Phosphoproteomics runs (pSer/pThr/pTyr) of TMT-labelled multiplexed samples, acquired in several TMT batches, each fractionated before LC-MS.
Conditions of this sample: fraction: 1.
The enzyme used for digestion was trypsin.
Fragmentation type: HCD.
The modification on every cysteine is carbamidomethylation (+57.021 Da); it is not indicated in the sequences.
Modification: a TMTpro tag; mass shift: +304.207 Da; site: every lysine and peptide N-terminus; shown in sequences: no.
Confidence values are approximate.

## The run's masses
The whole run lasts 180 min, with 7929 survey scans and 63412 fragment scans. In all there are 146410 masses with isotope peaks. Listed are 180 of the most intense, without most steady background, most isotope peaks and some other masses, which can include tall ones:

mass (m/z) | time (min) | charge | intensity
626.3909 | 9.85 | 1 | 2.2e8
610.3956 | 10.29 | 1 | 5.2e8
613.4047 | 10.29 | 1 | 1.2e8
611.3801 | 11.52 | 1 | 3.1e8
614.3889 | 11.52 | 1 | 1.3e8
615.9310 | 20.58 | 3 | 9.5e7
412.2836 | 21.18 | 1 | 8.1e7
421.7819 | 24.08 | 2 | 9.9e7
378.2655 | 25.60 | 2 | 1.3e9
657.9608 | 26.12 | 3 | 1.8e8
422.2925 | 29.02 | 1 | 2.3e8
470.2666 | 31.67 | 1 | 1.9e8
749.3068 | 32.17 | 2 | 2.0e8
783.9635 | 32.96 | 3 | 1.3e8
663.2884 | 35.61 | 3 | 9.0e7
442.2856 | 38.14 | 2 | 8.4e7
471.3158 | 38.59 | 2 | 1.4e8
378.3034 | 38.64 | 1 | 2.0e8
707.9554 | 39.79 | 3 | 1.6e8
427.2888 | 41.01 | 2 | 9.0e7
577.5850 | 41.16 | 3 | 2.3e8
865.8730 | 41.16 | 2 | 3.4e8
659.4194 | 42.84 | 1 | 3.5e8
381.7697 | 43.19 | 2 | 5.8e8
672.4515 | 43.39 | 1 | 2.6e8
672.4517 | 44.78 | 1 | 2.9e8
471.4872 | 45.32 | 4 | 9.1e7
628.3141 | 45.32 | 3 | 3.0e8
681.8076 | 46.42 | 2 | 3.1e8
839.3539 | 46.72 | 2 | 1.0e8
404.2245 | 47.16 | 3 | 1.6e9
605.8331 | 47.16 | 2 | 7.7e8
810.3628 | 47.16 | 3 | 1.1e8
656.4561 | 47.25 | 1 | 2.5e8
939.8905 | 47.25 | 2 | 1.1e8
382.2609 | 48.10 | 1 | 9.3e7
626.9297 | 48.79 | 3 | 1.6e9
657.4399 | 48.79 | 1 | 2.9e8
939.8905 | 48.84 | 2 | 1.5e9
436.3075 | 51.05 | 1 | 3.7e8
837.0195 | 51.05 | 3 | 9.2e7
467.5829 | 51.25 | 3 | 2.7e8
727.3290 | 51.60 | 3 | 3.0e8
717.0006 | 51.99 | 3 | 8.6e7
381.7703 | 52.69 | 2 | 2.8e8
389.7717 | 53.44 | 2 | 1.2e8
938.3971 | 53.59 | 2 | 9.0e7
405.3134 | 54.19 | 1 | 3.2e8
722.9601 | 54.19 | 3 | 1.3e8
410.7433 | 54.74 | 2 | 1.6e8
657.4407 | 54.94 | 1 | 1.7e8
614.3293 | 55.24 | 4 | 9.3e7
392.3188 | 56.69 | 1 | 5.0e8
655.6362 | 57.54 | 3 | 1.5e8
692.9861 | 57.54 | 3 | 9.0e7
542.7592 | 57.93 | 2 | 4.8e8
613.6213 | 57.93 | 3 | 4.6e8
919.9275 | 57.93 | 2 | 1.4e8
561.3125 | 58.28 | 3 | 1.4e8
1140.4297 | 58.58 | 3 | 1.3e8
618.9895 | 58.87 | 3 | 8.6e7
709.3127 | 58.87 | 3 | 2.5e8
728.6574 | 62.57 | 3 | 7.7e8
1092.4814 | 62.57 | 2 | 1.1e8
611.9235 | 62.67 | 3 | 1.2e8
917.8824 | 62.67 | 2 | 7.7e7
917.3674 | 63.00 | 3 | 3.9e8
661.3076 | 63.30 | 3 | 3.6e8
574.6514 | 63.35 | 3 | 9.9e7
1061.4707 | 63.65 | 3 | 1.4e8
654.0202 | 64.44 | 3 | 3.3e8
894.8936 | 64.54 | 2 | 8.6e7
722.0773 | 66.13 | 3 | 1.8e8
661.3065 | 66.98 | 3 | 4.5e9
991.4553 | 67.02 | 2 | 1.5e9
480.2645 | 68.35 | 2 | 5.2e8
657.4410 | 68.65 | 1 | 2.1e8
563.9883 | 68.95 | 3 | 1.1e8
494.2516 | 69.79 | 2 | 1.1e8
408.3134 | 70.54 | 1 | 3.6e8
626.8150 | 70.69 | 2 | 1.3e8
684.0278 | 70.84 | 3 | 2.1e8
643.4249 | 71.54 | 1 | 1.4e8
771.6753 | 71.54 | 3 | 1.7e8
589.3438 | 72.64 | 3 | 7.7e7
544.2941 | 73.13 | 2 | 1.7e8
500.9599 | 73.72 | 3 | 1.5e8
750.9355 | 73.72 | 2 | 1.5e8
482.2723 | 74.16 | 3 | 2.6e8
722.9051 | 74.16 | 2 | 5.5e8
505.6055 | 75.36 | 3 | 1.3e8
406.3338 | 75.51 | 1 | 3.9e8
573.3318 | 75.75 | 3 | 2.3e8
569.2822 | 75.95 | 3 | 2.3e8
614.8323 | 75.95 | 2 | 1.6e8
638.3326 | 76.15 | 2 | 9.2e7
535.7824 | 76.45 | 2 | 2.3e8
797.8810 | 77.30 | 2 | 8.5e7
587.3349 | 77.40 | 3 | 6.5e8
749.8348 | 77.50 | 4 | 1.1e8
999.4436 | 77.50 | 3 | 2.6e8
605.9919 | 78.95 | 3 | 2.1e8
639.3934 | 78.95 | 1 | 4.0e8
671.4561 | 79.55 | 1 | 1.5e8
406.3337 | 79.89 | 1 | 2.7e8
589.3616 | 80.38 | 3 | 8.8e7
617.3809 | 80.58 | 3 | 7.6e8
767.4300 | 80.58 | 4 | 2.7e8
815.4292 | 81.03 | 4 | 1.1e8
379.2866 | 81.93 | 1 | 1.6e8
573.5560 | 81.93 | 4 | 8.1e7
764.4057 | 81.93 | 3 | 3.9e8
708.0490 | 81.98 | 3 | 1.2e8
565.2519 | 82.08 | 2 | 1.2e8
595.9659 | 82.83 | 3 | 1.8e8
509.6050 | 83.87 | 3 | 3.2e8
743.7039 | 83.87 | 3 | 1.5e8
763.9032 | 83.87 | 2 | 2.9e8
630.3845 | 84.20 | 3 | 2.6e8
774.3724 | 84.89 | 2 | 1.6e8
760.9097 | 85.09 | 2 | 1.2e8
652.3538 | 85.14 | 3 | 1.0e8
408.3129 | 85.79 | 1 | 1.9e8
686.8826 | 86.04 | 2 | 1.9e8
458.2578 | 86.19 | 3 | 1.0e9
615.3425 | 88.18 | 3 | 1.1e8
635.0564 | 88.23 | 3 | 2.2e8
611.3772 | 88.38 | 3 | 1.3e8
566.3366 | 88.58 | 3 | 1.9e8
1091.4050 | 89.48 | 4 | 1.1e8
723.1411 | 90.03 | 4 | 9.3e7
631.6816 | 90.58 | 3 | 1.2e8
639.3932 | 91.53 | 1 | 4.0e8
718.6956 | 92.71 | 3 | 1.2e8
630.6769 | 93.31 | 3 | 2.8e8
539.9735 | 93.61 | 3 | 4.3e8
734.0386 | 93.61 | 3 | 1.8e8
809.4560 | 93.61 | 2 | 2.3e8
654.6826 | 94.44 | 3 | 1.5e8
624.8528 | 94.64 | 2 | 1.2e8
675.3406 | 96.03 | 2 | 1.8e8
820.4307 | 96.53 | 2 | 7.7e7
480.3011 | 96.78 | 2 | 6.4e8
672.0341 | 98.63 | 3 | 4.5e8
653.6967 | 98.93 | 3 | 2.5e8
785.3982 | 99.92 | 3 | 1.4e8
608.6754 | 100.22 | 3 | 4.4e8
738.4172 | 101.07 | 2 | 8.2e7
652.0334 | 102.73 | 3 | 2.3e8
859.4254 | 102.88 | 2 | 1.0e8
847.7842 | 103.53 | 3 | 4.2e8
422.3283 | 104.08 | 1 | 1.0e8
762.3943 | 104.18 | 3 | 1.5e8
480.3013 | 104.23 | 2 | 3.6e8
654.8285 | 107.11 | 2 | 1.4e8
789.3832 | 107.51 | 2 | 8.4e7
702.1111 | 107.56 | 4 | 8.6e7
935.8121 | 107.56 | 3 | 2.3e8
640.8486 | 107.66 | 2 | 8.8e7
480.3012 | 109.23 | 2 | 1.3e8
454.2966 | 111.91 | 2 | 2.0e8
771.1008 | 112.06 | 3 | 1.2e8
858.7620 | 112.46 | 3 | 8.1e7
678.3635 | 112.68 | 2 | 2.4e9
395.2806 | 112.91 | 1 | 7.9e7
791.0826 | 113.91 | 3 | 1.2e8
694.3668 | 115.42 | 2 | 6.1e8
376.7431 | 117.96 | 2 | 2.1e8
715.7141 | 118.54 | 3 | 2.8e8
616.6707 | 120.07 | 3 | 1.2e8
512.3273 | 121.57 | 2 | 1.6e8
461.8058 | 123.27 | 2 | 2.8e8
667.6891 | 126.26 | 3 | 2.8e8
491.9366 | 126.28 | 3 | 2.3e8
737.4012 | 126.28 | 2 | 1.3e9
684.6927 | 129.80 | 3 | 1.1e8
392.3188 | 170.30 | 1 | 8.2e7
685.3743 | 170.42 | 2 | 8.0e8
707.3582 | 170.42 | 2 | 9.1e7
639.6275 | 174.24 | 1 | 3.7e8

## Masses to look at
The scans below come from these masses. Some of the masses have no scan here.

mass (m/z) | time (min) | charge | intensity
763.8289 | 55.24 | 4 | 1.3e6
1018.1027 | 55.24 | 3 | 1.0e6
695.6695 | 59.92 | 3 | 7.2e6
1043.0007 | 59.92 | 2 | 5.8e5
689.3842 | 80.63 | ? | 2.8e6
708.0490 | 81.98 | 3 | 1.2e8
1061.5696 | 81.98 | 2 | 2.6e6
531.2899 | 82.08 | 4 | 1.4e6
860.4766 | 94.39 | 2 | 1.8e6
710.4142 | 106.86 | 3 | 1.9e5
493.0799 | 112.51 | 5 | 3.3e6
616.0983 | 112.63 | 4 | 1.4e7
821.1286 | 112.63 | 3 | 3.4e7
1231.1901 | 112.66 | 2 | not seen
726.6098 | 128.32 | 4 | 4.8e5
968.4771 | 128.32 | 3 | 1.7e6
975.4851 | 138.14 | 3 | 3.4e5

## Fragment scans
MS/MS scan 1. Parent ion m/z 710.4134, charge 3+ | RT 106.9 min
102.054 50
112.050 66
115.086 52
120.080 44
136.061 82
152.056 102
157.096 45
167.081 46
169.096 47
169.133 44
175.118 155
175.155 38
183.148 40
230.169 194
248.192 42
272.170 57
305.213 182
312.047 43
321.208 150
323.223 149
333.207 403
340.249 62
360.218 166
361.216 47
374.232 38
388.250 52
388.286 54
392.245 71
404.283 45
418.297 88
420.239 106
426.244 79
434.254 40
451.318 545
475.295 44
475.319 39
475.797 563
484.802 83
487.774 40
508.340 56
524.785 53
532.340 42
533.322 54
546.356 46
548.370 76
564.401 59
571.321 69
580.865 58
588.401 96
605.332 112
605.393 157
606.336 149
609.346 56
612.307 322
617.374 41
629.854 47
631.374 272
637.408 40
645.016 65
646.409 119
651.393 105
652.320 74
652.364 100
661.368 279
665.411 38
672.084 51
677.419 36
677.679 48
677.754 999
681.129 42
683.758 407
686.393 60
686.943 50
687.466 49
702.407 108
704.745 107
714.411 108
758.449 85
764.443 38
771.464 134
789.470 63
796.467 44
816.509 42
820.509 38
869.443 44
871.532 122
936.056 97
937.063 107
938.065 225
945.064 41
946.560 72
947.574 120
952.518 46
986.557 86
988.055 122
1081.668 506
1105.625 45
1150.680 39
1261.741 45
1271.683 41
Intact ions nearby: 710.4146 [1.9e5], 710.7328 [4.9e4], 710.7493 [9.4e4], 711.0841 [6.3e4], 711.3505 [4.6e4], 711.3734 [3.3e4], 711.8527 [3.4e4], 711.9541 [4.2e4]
Assigned peaks: {"175.12": "y1", "758.45": "y8", "871.53": "y9", "1081.67": "y11", "392.25": "b1", "524.79": "b4 2+", "629.85": "b6 2+", "686.39": "b7 2+", "571.32": "y6-NH3", "1150.68": "y12-H3PO4", "820.51": "y14-H3PO4 2+", "475.80": "b4-H3PO4 2+", "580.87": "b6-H3PO4 2+", "637.41": "b7-H3PO4 2+", "686.94": "b8-H3PO4 2+", "677.75": "parent-H3PO4 3+", "305.21": "intact tag"}
Hits:
1. SGKS[Phospho]PILVATAVAAR 98%

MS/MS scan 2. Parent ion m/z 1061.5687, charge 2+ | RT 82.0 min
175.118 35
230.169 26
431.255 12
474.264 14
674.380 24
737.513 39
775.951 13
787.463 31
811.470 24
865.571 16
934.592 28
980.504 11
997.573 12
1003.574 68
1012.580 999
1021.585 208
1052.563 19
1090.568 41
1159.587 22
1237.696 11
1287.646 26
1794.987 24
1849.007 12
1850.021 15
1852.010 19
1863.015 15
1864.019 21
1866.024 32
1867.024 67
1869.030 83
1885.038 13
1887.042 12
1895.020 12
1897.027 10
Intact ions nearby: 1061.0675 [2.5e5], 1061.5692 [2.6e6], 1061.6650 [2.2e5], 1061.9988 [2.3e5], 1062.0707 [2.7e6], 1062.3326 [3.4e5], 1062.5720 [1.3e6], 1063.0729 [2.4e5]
Assigned peaks: {"175.12": "y1", "474.26": "y4", "674.38": "y6", "787.46": "y7", "1090.57": "y10", "737.51": "b1", "865.57": "b2", "1159.59": "y11-H3PO4", "1287.65": "y12-H3PO4", "934.59": "b3-H3PO4", "1237.70": "b6-H3PO4", "775.95": "b9-H3PO4 2+", "811.47": "b10-H3PO4 2+", "1012.58": "parent-H3PO4 2+", "1052.56": "parent-H2O 2+"}
Hits:
1. KQS[Phospho]SSEISLAVER 98%

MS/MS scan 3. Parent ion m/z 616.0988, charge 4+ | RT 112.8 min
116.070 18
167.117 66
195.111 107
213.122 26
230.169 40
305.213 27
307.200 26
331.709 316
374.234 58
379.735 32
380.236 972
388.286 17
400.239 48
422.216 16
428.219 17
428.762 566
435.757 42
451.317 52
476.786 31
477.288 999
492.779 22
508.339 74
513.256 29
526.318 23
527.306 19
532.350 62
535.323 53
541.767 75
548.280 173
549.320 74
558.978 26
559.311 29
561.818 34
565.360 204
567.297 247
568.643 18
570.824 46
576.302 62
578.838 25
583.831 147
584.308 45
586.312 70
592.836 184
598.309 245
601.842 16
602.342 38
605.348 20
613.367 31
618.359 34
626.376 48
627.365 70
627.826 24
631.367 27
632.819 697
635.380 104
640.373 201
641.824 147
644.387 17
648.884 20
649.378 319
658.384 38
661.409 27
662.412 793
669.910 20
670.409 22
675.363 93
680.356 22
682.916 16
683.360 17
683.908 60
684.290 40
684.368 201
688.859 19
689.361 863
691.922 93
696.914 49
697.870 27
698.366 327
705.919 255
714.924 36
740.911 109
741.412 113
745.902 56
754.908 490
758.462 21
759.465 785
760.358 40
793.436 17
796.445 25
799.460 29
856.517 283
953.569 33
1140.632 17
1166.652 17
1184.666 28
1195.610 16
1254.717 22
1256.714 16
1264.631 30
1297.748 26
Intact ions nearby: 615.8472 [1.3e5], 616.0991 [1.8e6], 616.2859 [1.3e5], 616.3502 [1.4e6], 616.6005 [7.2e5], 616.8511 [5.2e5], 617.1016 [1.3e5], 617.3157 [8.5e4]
Assigned peaks: {"451.32": "y1", "508.34": "y2", "565.36": "y3", "662.41": "y4", "331.71": "y4 2+", "759.47": "y5", "380.24": "y5 2+", "856.52": "y6", "428.76": "y6 2+", "953.57": "y7", "477.29": "y7 2+", "532.35": "b2", "513.26": "b7 2+", "541.77": "b8 2+", "1195.61": "b9", "598.31": "b9 2+", "641.82": "b10 2+", "698.37": "b11 2+", "754.91": "b12 2+", "400.24": "b5-H3PO4 2+", "435.76": "b6-H3PO4 2+", "492.78": "b8-H3PO4 2+", "549.32": "b9-H3PO4 2+", "1184.67": "b10-H3PO4", "1264.63": "b10-H2O", "592.84": "b10-H3PO4 2+", "632.82": "b10-H2O 2+", "1297.75": "b11-H3PO4", "649.38": "b11-H3PO4 2+", "689.36": "b11-H2O 2+", "705.92": "b12-H3PO4 2+", "745.90": "b12-H2O 2+", "167.12": "int(PP-CO)", "195.11": "int(PP)", "305.21": "intact tag"}
Hits:
1. ARPTS[Phospho]AGGLSLLPPPPGGK 70%
2. ARPT[Phospho]SAGGLSLLPPPPGGK 25%
Localization is not certain.

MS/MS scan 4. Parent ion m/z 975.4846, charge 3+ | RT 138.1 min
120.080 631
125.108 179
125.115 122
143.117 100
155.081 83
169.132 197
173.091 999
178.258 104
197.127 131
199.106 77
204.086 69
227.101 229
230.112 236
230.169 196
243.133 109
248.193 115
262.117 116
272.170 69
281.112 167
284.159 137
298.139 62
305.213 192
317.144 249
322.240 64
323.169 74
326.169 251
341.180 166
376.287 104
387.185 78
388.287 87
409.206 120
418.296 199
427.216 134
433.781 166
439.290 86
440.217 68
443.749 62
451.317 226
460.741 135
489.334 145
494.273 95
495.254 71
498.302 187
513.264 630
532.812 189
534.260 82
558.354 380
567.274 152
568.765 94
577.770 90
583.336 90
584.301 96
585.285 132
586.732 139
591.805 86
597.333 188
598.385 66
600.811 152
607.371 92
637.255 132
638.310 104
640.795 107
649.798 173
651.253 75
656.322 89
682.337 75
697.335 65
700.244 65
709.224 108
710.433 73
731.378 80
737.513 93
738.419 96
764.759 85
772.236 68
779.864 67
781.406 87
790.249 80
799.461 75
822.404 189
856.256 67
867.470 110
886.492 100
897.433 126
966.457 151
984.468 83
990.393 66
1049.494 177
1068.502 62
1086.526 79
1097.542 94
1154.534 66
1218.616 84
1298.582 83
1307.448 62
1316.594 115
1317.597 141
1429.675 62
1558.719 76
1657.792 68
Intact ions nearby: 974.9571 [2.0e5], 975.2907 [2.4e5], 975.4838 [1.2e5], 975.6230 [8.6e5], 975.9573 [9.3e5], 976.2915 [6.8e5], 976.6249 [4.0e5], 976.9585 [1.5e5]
Assigned peaks: {"173.09": "y2", "230.11": "y3", "317.14": "y4", "513.26": "y6", "584.30": "y7", "1097.54": "y12", "418.30": "b1", "489.33": "b2", "897.43": "b6", "984.47": "b7", "1316.59": "b11", "1429.68": "b12", "1558.72": "b13", "1657.79": "b14", "155.08": "y2-H2O", "495.25": "y6-H2O", "558.35": "b3-H3PO4", "822.40": "b5-H2O", "799.46": "b6-H3PO4", "886.49": "b7-H3PO4", "966.46": "b7-H2O", "1154.53": "b9-H2O", "1218.62": "b11-H3PO4", "1298.58": "b11-H2O", "284.16": "int(PVS)", "298.14": "int(APE)", "326.17": "int(PEV)", "341.18": "int(PVSG)", "387.19": "int(SGLE)", "427.22": "int(PEVT)", "585.29": "int(PEVTSA)", "305.21": "intact tag", "1317.60": "b11 isotope"}
Hits:
1. LAS[Phospho]PSGSTSSGLEVVAPEVTSAPVSGPG 99%

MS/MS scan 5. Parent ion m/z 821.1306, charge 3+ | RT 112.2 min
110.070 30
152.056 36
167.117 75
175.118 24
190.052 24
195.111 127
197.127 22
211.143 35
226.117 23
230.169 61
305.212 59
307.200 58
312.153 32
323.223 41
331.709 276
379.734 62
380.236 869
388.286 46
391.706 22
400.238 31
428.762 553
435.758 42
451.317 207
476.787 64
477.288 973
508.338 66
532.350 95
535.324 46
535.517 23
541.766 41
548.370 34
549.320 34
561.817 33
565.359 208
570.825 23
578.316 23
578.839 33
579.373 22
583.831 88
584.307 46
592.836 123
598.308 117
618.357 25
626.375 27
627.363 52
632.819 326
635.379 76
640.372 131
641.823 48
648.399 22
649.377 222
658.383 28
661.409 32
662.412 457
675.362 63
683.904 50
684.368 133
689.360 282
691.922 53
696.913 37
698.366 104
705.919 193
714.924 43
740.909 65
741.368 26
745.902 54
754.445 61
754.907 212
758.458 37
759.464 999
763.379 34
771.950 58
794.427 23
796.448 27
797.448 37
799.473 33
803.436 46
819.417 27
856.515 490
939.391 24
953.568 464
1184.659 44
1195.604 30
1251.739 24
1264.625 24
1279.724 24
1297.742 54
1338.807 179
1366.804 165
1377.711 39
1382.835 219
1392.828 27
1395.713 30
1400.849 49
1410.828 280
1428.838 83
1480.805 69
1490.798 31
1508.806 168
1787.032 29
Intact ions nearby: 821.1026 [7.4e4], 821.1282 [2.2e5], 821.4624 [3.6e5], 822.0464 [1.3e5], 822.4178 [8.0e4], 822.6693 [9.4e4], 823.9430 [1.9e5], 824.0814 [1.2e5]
Assigned peaks: {"451.32": "y1", "508.34": "y2", "565.36": "y3", "662.41": "y4", "331.71": "y4 2+", "759.46": "y5", "380.24": "y5 2+", "856.52": "y6", "428.76": "y6 2+", "953.57": "y7", "477.29": "y7 2+", "532.35": "b2", "541.77": "b8 2+", "1195.60": "b9", "598.31": "b9 2+", "641.82": "b10 2+", "1395.71": "b11", "698.37": "b11 2+", "1508.81": "b12", "754.91": "b12 2+", "803.44": "b13 2+", "799.47": "b5-H3PO4", "400.24": "b5-H3PO4 2+", "435.76": "b6-H3PO4 2+", "549.32": "b9-H3PO4 2+", "1184.66": "b10-H3PO4", "1264.63": "b10-H2O", "592.84": "b10-H3PO4 2+", "632.82": "b10-H2O 2+", "1297.74": "b11-H3PO4", "1377.71": "b11-H2O", "649.38": "b11-H3PO4 2+", "689.36": "b11-H2O 2+", "1410.83": "b12-H3PO4", "1490.80": "b12-H2O", "705.92": "b12-H3PO4 2+", "745.90": "b12-H2O 2+", "754.45": "b13-H3PO4 2+", "794.43": "b13-H2O 2+", "1480.81": "a12", "167.12": "int(PP-CO)", "195.11": "int(PP)", "211.14": "int(LP)", "305.21": "intact tag"}
Hits:
1. ARPTS[Phospho]AGGLSLLPPPPGGK 80%
2. ARPT[Phospho]SAGGLSLLPPPPGGK 20%
Localization is not certain.

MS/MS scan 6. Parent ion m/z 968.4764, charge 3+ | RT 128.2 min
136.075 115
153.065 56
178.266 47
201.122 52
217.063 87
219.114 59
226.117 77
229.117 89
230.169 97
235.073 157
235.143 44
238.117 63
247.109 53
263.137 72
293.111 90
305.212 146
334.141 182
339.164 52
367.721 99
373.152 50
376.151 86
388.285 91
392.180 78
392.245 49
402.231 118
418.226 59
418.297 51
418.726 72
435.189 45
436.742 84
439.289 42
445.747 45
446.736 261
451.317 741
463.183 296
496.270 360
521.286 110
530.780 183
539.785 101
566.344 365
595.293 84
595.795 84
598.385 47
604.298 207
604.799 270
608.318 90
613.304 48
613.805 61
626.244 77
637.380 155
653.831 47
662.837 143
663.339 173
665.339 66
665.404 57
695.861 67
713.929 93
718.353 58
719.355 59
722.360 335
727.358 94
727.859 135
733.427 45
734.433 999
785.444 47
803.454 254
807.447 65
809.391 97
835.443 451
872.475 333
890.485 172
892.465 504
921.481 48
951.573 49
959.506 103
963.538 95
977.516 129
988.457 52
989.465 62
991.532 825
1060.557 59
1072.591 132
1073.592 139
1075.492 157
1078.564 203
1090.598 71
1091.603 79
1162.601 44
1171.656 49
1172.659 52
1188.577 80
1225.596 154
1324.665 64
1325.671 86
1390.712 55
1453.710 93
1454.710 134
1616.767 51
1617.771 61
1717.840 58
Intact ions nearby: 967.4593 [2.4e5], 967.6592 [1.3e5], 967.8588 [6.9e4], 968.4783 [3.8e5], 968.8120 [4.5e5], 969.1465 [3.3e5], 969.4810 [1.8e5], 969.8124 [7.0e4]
Assigned peaks: {"451.32": "y1", "566.34": "y2", "637.38": "y3", "734.43": "y4", "367.72": "y4 2+", "988.46": "y6", "1075.49": "y7", "1188.58": "y8", "392.25": "b1", "521.29": "b2", "608.32": "b3", "665.34": "b4", "722.36": "b5", "835.44": "b6", "892.47": "b7", "991.53": "b8", "1078.56": "b9", "1225.60": "b10", "1324.67": "b11", "1453.71": "b12", "1616.77": "b13", "803.45": "y5-H3PO4", "402.23": "y5-H3PO4 2+", "890.49": "y6-H3PO4", "445.75": "y6-H3PO4 2+", "977.52": "y7-H3PO4", "1090.60": "y8-H3PO4", "1060.56": "b9-H2O", "807.45": "a6", "963.54": "a8", "201.12": "int(LS)", "217.06": "int(SM[Oxidation]-H2O)", "219.11": "int(M[Oxidation]V-CO)", "229.12": "int(VE)", "235.07": "int(SM[Oxidation])", "235.14": "int(YV-CO)", "247.11": "int(M[Oxidation]V)", "263.14": "int(YV)", "293.11": "int(EY)", "334.14": "int(VSM[Oxidation])", "376.15": "int(M[Oxidation]VE)", "392.18": "int(VEY)", "463.18": "int(SM[Oxidation]VE)", "136.08": "immonium Y", "305.21": "intact tag", "989.47": "y6 isotope", "1091.60": "y8-H3PO4 isotope", "1325.67": "b11 isotope", "1454.71": "b12 isotope", "1617.77": "b13 isotope"}
Hits:
1. SESGGLGVSM[Oxidation]VEYVLSSS[Phospho]PADK 99%

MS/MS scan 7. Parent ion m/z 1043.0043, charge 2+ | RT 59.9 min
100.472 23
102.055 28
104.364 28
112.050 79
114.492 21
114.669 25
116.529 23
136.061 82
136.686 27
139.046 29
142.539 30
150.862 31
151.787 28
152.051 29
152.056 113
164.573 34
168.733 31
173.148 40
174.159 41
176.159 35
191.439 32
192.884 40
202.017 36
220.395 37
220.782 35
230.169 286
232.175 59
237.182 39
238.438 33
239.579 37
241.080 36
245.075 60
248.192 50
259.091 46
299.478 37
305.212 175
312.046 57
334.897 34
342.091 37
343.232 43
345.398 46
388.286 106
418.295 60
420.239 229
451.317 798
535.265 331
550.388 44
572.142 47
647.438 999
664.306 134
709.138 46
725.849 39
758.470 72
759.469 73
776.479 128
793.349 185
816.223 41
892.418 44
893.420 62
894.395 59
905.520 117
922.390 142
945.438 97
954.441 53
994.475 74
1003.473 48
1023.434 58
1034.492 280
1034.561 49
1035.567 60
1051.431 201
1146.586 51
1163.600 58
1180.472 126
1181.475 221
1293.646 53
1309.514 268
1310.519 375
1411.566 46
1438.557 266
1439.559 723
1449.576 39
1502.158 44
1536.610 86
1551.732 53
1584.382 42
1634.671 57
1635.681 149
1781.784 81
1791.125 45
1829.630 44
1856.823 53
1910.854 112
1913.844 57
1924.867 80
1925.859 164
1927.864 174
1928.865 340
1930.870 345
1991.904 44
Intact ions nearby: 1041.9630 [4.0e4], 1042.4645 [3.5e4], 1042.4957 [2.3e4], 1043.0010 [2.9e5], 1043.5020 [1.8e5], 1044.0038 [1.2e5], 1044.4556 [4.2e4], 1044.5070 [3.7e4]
Assigned peaks: {"451.32": "y1", "550.39": "y2", "647.44": "y3", "776.48": "y4", "905.52": "y5", "1034.56": "y6", "1163.60": "y7", "420.24": "b1", "535.27": "b2", "664.31": "b3", "793.35": "b4", "922.39": "b5", "1051.43": "b6", "1180.47": "b7", "1309.51": "b8", "1438.56": "b9", "1634.67": "b11", "758.47": "y4-H2O", "1146.59": "y7-NH3", "894.40": "a5", "1023.43": "a6", "1034.49": "parent-NH3 2+", "241.08": "int(EE-H2O)", "245.08": "int(DE)", "259.09": "int(EE)", "102.06": "immonium E", "305.21": "intact tag", "1035.57": "y6 isotope", "1310.52": "b8 isotope"}
Hits:
1. DDEEEEEEEPVK 99%

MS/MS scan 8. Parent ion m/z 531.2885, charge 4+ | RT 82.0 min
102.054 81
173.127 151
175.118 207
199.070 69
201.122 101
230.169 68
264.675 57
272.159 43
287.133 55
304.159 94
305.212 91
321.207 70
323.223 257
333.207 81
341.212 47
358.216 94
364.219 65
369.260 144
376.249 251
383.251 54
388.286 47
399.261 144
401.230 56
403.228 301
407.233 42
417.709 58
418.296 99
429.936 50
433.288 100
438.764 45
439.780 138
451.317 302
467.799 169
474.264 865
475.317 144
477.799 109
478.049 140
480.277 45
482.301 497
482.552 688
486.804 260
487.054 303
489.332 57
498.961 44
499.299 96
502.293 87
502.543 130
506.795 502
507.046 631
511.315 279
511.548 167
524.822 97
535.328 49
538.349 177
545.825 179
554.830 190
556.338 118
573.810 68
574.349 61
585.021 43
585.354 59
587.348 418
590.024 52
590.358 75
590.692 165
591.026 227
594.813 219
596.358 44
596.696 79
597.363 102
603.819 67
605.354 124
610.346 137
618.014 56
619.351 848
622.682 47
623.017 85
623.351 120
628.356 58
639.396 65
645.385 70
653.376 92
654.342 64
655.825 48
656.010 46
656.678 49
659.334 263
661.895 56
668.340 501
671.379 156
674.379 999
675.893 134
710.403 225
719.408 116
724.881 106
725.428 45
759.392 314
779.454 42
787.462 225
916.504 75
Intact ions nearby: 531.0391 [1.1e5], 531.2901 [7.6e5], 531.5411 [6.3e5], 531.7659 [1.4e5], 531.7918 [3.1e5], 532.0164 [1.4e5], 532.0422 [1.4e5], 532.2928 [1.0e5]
The same neutral mass as scan 2, at another charge and at about the same time. The peaks in common include that scan's y1, y4, y6 and y7.
Assigned peaks: {"175.12": "y1", "304.16": "y2", "403.23": "y3", "474.26": "y4", "587.35": "y5", "674.38": "y6", "787.46": "y7", "916.50": "y8", "369.26": "b1 2+", "433.29": "b2 2+", "603.82": "b5 2+", "668.34": "b6 2+", "724.88": "b7 2+", "287.13": "y2-NH3", "467.80": "b3-H3PO4 2+", "511.32": "b4-H3PO4 2+", "554.83": "b5-H3PO4 2+", "594.81": "b5-H2O 2+", "619.35": "b6-H3PO4 2+", "659.33": "b6-H2O 2+", "675.89": "b7-H3PO4 2+", "719.41": "b8-H3PO4 2+", "759.39": "b8-H2O 2+", "506.80": "parent-H3PO4 4+", "173.13": "int(IS-CO)", "201.12": "int(IS)", "272.16": "int(SLA)", "102.05": "immonium E", "305.21": "intact tag", "507.05": "parent-H3PO4 4+ isotope"}
Hits:
1. KQS[Phospho]SSEISLAVER 95%
2. KQSS[Phospho]SEISLAVER 5%
Localization is not certain.

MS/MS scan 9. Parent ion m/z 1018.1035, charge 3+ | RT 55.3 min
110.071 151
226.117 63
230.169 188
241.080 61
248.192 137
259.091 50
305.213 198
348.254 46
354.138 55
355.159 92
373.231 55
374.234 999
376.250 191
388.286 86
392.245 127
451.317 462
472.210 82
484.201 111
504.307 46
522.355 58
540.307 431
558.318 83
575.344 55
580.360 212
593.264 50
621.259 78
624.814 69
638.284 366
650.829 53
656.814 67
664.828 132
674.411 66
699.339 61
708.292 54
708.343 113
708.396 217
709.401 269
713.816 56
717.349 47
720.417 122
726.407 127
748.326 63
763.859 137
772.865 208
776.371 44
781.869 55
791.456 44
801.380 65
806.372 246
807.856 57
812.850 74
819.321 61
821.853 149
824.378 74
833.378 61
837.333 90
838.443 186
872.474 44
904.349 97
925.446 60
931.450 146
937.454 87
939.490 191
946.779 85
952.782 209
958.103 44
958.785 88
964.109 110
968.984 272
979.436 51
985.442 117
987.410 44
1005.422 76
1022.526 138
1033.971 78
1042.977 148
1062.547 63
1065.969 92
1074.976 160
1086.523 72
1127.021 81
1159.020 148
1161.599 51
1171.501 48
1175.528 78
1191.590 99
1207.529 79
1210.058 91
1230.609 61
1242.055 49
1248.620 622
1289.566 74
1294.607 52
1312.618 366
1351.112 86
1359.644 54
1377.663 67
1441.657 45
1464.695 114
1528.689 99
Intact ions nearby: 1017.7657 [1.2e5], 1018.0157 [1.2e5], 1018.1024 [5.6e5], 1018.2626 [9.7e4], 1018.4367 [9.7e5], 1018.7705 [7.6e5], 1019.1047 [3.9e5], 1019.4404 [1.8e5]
Assigned peaks: {"451.32": "y1", "580.36": "y2", "709.40": "y3", "838.44": "y4", "939.49": "y5", "1086.52": "y6", "1312.62": "y8", "656.81": "y8 2+", "1441.66": "y9", "1528.69": "y10", "833.38": "y11 2+", "1074.98": "y15 2+", "1159.02": "y17 2+", "472.21": "b1", "904.35": "b5", "1022.53": "y6-CH4SO", "1248.62": "y8-CH4SO", "1294.61": "y8-H2O", "624.81": "y8-CH4SO 2+", "1377.66": "y9-CH4SO", "1464.70": "y10-CH4SO", "801.38": "y11-CH4SO 2+", "824.38": "y11-H2O 2+", "1042.98": "y15-CH4SO 2+", "1065.97": "y15-H2O 2+", "1127.02": "y17-CH4SO 2+", "1242.06": "y19-H3PO4 2+", "638.28": "b3-H3PO4", "806.37": "b5-H3PO4", "1289.57": "b9-H3PO4", "713.82": "b10-H3PO4 2+", "821.85": "b12-H3PO4 2+", "985.44": "parent-H3PO4 3+", "354.14": "int(EHS)", "355.16": "int(PQE)", "484.20": "int(PQEE)", "621.26": "int(PQEEH)", "708.29": "int(PQEEHS)", "110.07": "immonium H", "305.21": "intact tag"}
Hits:
1. S[Phospho]PS[Phospho]PAPQEEHSEPEM[Oxidation]TEEEK 99%

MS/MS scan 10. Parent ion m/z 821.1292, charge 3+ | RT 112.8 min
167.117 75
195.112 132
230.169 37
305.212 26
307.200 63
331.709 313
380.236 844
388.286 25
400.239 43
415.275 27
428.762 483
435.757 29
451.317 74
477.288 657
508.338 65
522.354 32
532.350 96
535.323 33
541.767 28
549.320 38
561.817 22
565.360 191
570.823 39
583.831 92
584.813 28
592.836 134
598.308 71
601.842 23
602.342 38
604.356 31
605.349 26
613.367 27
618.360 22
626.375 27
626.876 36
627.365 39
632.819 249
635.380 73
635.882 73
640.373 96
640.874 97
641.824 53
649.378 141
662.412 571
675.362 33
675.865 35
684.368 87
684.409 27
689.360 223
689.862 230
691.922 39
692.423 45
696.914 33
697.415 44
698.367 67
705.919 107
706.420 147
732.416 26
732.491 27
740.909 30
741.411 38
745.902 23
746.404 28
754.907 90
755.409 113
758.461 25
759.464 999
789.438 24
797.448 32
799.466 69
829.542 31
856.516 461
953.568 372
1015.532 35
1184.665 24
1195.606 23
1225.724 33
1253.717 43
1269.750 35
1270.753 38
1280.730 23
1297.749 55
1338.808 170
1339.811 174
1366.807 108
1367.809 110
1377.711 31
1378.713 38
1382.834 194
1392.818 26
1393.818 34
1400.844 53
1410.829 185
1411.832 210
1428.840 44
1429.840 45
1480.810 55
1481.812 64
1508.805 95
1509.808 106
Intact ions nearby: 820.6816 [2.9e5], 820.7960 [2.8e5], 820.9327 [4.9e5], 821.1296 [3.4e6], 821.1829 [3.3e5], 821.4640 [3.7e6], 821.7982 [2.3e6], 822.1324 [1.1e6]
Assigned peaks: {"451.32": "y1", "508.34": "y2", "565.36": "y3", "662.41": "y4", "331.71": "y4 2+", "759.46": "y5", "380.24": "y5 2+", "856.52": "y6", "428.76": "y6 2+", "953.57": "y7", "477.29": "y7 2+", "532.35": "b2", "541.77": "b8 2+", "1195.61": "b9", "598.31": "b9 2+", "641.82": "b10 2+", "698.37": "b11 2+", "1508.81": "b12", "754.91": "b12 2+", "799.47": "b5-H3PO4", "400.24": "b5-H3PO4 2+", "435.76": "b6-H3PO4 2+", "549.32": "b9-H3PO4 2+", "1184.67": "b10-H3PO4", "592.84": "b10-H3PO4 2+", "632.82": "b10-H2O 2+", "1297.75": "b11-H3PO4", "1377.71": "b11-H2O", "649.38": "b11-H3PO4 2+", "689.36": "b11-H2O 2+", "1410.83": "b12-H3PO4", "705.92": "b12-H3PO4 2+", "745.90": "b12-H2O 2+", "1480.81": "a12", "167.12": "int(PP-CO)", "195.11": "int(PP)", "305.21": "intact tag", "689.86": "b11-H2O 2+ isotope", "706.42": "b12-H3PO4 2+ isotope", "746.40": "b12-H2O 2+ isotope", "755.41": "b12 2+ isotope", "1378.71": "b11-H2O isotope", "1411.83": "b12-H3PO4 isotope", "1481.81": "a12 isotope", "1509.81": "b12 isotope"}
Hits:
1. ARPTS[Phospho]AGGLSLLPPPPGGK 80%
2. ARPT[Phospho]SAGGLSLLPPPPGGK 15%
Localization is not certain.

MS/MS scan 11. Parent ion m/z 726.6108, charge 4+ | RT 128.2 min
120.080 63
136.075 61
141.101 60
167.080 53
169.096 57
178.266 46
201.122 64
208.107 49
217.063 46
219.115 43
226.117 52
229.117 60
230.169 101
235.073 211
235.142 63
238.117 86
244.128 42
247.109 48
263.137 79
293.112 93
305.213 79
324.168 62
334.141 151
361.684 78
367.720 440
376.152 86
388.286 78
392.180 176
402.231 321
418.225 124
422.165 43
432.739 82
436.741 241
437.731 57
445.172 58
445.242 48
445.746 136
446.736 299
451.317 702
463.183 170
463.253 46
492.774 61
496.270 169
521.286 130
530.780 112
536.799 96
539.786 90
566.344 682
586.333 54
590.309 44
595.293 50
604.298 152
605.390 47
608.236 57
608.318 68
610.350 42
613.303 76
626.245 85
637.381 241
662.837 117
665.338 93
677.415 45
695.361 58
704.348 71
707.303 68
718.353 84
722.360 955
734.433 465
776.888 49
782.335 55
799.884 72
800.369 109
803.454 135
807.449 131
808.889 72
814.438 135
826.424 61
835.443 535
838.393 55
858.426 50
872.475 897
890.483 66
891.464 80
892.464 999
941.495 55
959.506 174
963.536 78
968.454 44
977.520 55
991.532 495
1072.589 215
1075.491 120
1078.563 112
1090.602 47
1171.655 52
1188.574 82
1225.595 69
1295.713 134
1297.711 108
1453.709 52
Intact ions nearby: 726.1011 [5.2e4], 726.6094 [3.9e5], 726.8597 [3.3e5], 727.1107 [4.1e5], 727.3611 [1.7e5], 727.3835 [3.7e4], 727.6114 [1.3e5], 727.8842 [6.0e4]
Same neutral mass as scan 6, in a different charge state and at about the same time. Recurring here: scan 6's b12, y1, y2, y3, y4, y4 2+, y7 and y8.
Assigned peaks: {"451.32": "y1", "566.34": "y2", "637.38": "y3", "734.43": "y4", "367.72": "y4 2+", "1075.49": "y7", "1188.57": "y8", "521.29": "b2", "608.32": "b3", "665.34": "b4", "722.36": "b5", "835.44": "b6", "892.46": "b7", "991.53": "b8", "1078.56": "b9", "1225.60": "b10", "1453.71": "b12", "803.45": "y5-H3PO4", "402.23": "y5-H3PO4 2+", "890.48": "y6-H3PO4", "445.75": "y6-H3PO4 2+", "977.52": "y7-H3PO4", "1090.60": "y8-H3PO4", "590.31": "b3-H2O", "704.35": "b5-H2O", "807.45": "a6", "963.54": "a8", "141.10": "int(PA-CO)", "169.10": "int(PA)", "201.12": "int(LS)", "217.06": "int(SM[Oxidation]-H2O)", "219.12": "int(M[Oxidation]V-CO)", "226.12": "int(GVS-H2O)", "229.12": "int(VE)", "235.07": "int(SM[Oxidation])", "235.14": "int(YV-CO)", "244.13": "int(GVS)", "247.11": "int(M[Oxidation]V)", "263.14": "int(YV)", "293.11": "int(EY)", "334.14": "int(VSM[Oxidation])", "376.15": "int(M[Oxidation]VE)", "392.18": "int(VEY)", "463.18": "int(SM[Oxidation]VE)", "463.25": "int(YVLS)", "136.08": "immonium Y", "305.21": "intact tag"}
Hits:
1. SESGGLGVSM[Oxidation]VEYVLSSS[Phospho]PADK 99%

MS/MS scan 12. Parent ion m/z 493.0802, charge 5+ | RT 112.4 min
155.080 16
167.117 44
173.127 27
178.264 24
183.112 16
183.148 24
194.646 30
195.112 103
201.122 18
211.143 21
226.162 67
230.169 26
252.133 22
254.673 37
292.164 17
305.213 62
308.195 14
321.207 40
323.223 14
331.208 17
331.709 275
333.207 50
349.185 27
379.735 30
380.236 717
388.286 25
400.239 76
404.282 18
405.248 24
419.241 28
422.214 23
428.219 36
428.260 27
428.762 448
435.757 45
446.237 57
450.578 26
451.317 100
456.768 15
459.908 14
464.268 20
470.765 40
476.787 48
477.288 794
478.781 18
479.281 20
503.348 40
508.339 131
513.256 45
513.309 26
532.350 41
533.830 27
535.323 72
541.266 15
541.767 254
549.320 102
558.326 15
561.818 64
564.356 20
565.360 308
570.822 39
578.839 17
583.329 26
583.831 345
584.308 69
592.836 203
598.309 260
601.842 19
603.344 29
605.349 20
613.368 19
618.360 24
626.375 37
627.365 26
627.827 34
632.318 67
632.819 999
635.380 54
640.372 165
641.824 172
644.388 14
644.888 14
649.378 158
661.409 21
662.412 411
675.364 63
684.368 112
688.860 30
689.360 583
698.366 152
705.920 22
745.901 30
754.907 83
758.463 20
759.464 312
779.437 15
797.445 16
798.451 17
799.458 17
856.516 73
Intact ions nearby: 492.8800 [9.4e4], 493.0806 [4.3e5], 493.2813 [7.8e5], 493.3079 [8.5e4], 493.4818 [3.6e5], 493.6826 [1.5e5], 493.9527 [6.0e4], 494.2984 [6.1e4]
Assigned peaks: {"451.32": "y1", "226.16": "y1 2+", "508.34": "y2", "254.67": "y2 2+", "565.36": "y3", "662.41": "y4", "331.71": "y4 2+", "759.46": "y5", "380.24": "y5 2+", "856.52": "y6", "428.76": "y6 2+", "477.29": "y7 2+", "533.83": "y8 2+", "532.35": "b2", "513.26": "b7 2+", "541.77": "b8 2+", "598.31": "b9 2+", "641.82": "b10 2+", "698.37": "b11 2+", "754.91": "b12 2+", "400.24": "b5-H3PO4 2+", "435.76": "b6-H3PO4 2+", "464.27": "b7-H3PO4 2+", "549.32": "b9-H3PO4 2+", "592.84": "b10-H3PO4 2+", "632.82": "b10-H2O 2+", "649.38": "b11-H3PO4 2+", "689.36": "b11-H2O 2+", "705.92": "b12-H3PO4 2+", "745.90": "b12-H2O 2+", "155.08": "int(PG)", "167.12": "int(PP-CO)", "173.13": "int(LS-CO)", "183.11": "int(LS-H2O)", "183.15": "int(LP-CO)", "195.11": "int(PP)", "201.12": "int(LS)", "211.14": "int(LP)", "252.13": "int(PPG)", "292.16": "int(PPP)", "308.20": "int(LPP)", "349.19": "int(PPPG)", "405.25": "int(LPPP)", "446.24": "int(PPPPG)", "305.21": "intact tag"}
Hits:
1. ARPTS[Phospho]AGGLSLLPPPPGGK 75%
2. ARPT[Phospho]SAGGLSLLPPPPGGK 25%
Localization is not certain.

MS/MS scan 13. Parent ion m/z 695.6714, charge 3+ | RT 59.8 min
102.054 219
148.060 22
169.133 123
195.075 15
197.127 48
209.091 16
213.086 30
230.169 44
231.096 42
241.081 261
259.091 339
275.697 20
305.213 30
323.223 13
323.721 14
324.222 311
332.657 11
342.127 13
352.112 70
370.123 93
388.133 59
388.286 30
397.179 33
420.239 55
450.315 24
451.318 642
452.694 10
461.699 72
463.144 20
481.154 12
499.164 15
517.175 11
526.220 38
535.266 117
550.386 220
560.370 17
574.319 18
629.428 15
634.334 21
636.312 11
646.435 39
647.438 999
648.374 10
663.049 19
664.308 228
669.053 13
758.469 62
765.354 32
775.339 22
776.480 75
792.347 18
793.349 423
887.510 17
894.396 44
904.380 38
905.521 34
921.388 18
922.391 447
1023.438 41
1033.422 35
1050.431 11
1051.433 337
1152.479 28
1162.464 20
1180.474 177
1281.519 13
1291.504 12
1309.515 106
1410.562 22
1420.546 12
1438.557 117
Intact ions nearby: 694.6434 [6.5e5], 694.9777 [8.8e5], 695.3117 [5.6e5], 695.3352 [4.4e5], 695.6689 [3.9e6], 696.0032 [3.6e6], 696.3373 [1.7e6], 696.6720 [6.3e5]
Same neutral mass as scan 7, at another charge and at about the same time. Recurring here: that scan's b7, b8, b9, y1, y2, y3, y4 and y5.
Assigned peaks: {"451.32": "y1", "550.39": "y2", "275.70": "y2 2+", "647.44": "y3", "324.22": "y3 2+", "776.48": "y4", "905.52": "y5", "420.24": "b1", "535.27": "b2", "664.31": "b3", "793.35": "b4", "922.39": "b5", "1051.43": "b6", "1180.47": "b7", "1309.52": "b8", "1438.56": "b9", "629.43": "y3-H2O", "758.47": "y4-H2O", "887.51": "y5-H2O", "775.34": "b4-H2O", "904.38": "b5-H2O", "1033.42": "b6-H2O", "1162.46": "b7-H2O", "1291.50": "b8-H2O", "1420.55": "b9-H2O", "636.31": "a3", "765.35": "a4", "894.40": "a5", "1023.44": "a6", "1152.48": "a7", "1281.52": "a8", "1410.56": "a9", "169.13": "int(PV-CO)", "197.13": "int(PV)", "231.10": "int(EE-CO)", "241.08": "int(EE-H2O)", "259.09": "int(EE)", "370.12": "int(EEE-H2O)", "388.13": "int(EEE)", "517.18": "int(EEEE)", "102.05": "immonium E", "305.21": "intact tag"}
Hits:
1. DDEEEEEEEPVK 99%

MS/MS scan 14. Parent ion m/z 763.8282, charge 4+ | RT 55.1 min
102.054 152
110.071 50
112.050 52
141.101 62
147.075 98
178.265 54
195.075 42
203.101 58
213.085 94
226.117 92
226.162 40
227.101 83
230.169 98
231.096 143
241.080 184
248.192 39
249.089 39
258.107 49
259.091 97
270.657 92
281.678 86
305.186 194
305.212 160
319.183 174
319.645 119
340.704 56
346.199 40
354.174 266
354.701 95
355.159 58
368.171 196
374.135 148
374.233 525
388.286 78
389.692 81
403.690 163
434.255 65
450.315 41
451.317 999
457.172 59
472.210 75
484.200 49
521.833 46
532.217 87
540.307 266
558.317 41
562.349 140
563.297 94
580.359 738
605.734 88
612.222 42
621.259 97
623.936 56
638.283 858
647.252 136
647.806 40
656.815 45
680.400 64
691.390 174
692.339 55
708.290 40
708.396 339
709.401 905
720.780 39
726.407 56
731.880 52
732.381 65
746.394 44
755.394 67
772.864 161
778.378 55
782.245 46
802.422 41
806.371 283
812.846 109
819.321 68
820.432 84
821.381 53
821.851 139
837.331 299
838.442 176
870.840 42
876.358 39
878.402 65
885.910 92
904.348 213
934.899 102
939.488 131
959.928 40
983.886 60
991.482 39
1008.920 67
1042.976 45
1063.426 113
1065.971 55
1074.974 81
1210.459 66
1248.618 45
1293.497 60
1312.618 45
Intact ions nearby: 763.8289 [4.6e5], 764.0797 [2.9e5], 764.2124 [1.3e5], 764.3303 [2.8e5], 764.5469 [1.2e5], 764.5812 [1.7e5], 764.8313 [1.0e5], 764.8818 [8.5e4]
The same neutral mass as scan 9, at another charge and at about the same time. The peaks in common include scan 9's y1, y2, y3, y4, y5, y8, y8 2+ and y15 2+.
Assigned peaks: {"451.32": "y1", "226.16": "y1 2+", "580.36": "y2", "709.40": "y3", "838.44": "y4", "939.49": "y5", "1312.62": "y8", "656.82": "y8 2+", "1074.97": "y15 2+", "472.21": "b1", "904.35": "b5", "870.84": "b12 2+", "983.89": "b14 2+", "562.35": "y2-H2O", "281.68": "y2-H2O 2+", "691.39": "y3-H2O", "346.20": "y3-H2O 2+", "820.43": "y4-H2O", "1248.62": "y8-CH4SO", "647.81": "y8-H2O 2+", "1042.98": "y15-CH4SO 2+", "1065.97": "y15-H2O 2+", "638.28": "b3-H3PO4", "806.37": "b5-H3PO4", "821.85": "b12-H3PO4 2+", "934.90": "b14-H3PO4 2+", "876.36": "a5", "203.10": "int(TE-CO)", "213.09": "int(TE-H2O)", "226.12": "int(PQ)", "227.10": "int(EP)", "231.10": "int(TE)", "241.08": "int(EE-H2O)", "249.09": "int(M[Oxidation]T)", "258.11": "int(QE)", "259.09": "int(EE)", "355.16": "int(PQE)", "374.14": "int(PEM[Oxidation])", "484.20": "int(PQEE)", "621.26": "int(PQEEH)", "708.29": "int(PQEEHS)", "102.05": "immonium E", "110.07": "immonium H", "305.21": "intact tag"}
Hits:
1. S[Phospho]PS[Phospho]PAPQEEHSEPEM[Oxidation]TEEEK 99%

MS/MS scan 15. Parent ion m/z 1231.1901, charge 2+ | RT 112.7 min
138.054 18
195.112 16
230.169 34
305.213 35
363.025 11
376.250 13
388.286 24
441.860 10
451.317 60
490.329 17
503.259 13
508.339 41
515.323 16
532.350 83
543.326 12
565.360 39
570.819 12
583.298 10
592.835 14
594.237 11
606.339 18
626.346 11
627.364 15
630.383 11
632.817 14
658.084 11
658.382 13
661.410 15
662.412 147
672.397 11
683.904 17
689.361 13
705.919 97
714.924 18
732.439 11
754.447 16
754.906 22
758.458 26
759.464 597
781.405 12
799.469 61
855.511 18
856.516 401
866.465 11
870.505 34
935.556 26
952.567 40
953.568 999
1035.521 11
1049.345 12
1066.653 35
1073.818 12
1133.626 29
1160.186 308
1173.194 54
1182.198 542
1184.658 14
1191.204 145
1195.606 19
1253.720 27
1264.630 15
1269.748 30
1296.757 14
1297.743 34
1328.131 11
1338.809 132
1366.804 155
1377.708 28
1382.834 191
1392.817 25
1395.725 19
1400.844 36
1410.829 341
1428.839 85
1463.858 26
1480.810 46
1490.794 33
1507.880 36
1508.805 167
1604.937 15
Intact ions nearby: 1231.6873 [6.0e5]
Assigned peaks: {"451.32": "y1", "508.34": "y2", "565.36": "y3", "662.41": "y4", "759.46": "y5", "856.52": "y6", "953.57": "y7", "1066.65": "y8", "866.47": "y15 2+", "376.25": "b1", "532.35": "b2", "1195.61": "b9", "1395.73": "b11", "1508.81": "b12", "754.91": "b12 2+", "490.33": "y2-H2O", "515.32": "b2-NH3", "799.47": "b5-H3PO4", "870.51": "b6-H3PO4", "1184.66": "b10-H3PO4", "1264.63": "b10-H2O", "592.84": "b10-H3PO4 2+", "632.82": "b10-H2O 2+", "1297.74": "b11-H3PO4", "1377.71": "b11-H2O", "689.36": "b11-H2O 2+", "1410.83": "b12-H3PO4", "1490.79": "b12-H2O", "705.92": "b12-H3PO4 2+", "1507.88": "b13-H3PO4", "754.45": "b13-H3PO4 2+", "1604.94": "b14-H3PO4", "1480.81": "a12", "1182.20": "parent-H3PO4 2+", "195.11": "int(PP)", "503.26": "int(PPPPGG)", "305.21": "intact tag"}
Hits:
1. ARPTS[Phospho]AGGLSLLPPPPGGK 70%
2. ARPT[Phospho]SAGGLSLLPPPPGGK 25%
Localization is not certain.

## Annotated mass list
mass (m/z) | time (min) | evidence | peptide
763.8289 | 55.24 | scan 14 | S[Phospho]PS[Phospho]PAPQEEHSEPEM[Oxidation]TEEEK
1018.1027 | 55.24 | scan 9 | S[Phospho]PS[Phospho]PAPQEEHSEPEM[Oxidation]TEEEK
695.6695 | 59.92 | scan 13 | DDEEEEEEEPVK
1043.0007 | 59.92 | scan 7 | DDEEEEEEEPVK
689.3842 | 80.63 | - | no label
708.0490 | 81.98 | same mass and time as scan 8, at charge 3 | KQS[Phospho]SSEISLAVER (site uncertain)
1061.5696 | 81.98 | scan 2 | KQS[Phospho]SSEISLAVER
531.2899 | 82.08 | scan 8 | KQS[Phospho]SSEISLAVER (site uncertain)
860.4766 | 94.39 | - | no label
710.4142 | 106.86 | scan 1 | SGKS[Phospho]PILVATAVAAR
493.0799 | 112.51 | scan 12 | ARPTS[Phospho]AGGLSLLPPPPGGK (site uncertain)
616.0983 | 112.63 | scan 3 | ARPTS[Phospho]AGGLSLLPPPPGGK (site uncertain)
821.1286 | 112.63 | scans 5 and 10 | ARPTS[Phospho]AGGLSLLPPPPGGK (site uncertain)
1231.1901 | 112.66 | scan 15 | ARPTS[Phospho]AGGLSLLPPPPGGK (site uncertain)
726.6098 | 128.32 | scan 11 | SESGGLGVSM[Oxidation]VEYVLSSS[Phospho]PADK
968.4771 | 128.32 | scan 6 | SESGGLGVSM[Oxidation]VEYVLSSS[Phospho]PADK
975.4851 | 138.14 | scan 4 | LAS[Phospho]PSGSTSSGLEVVAPEVTSAPVSGPG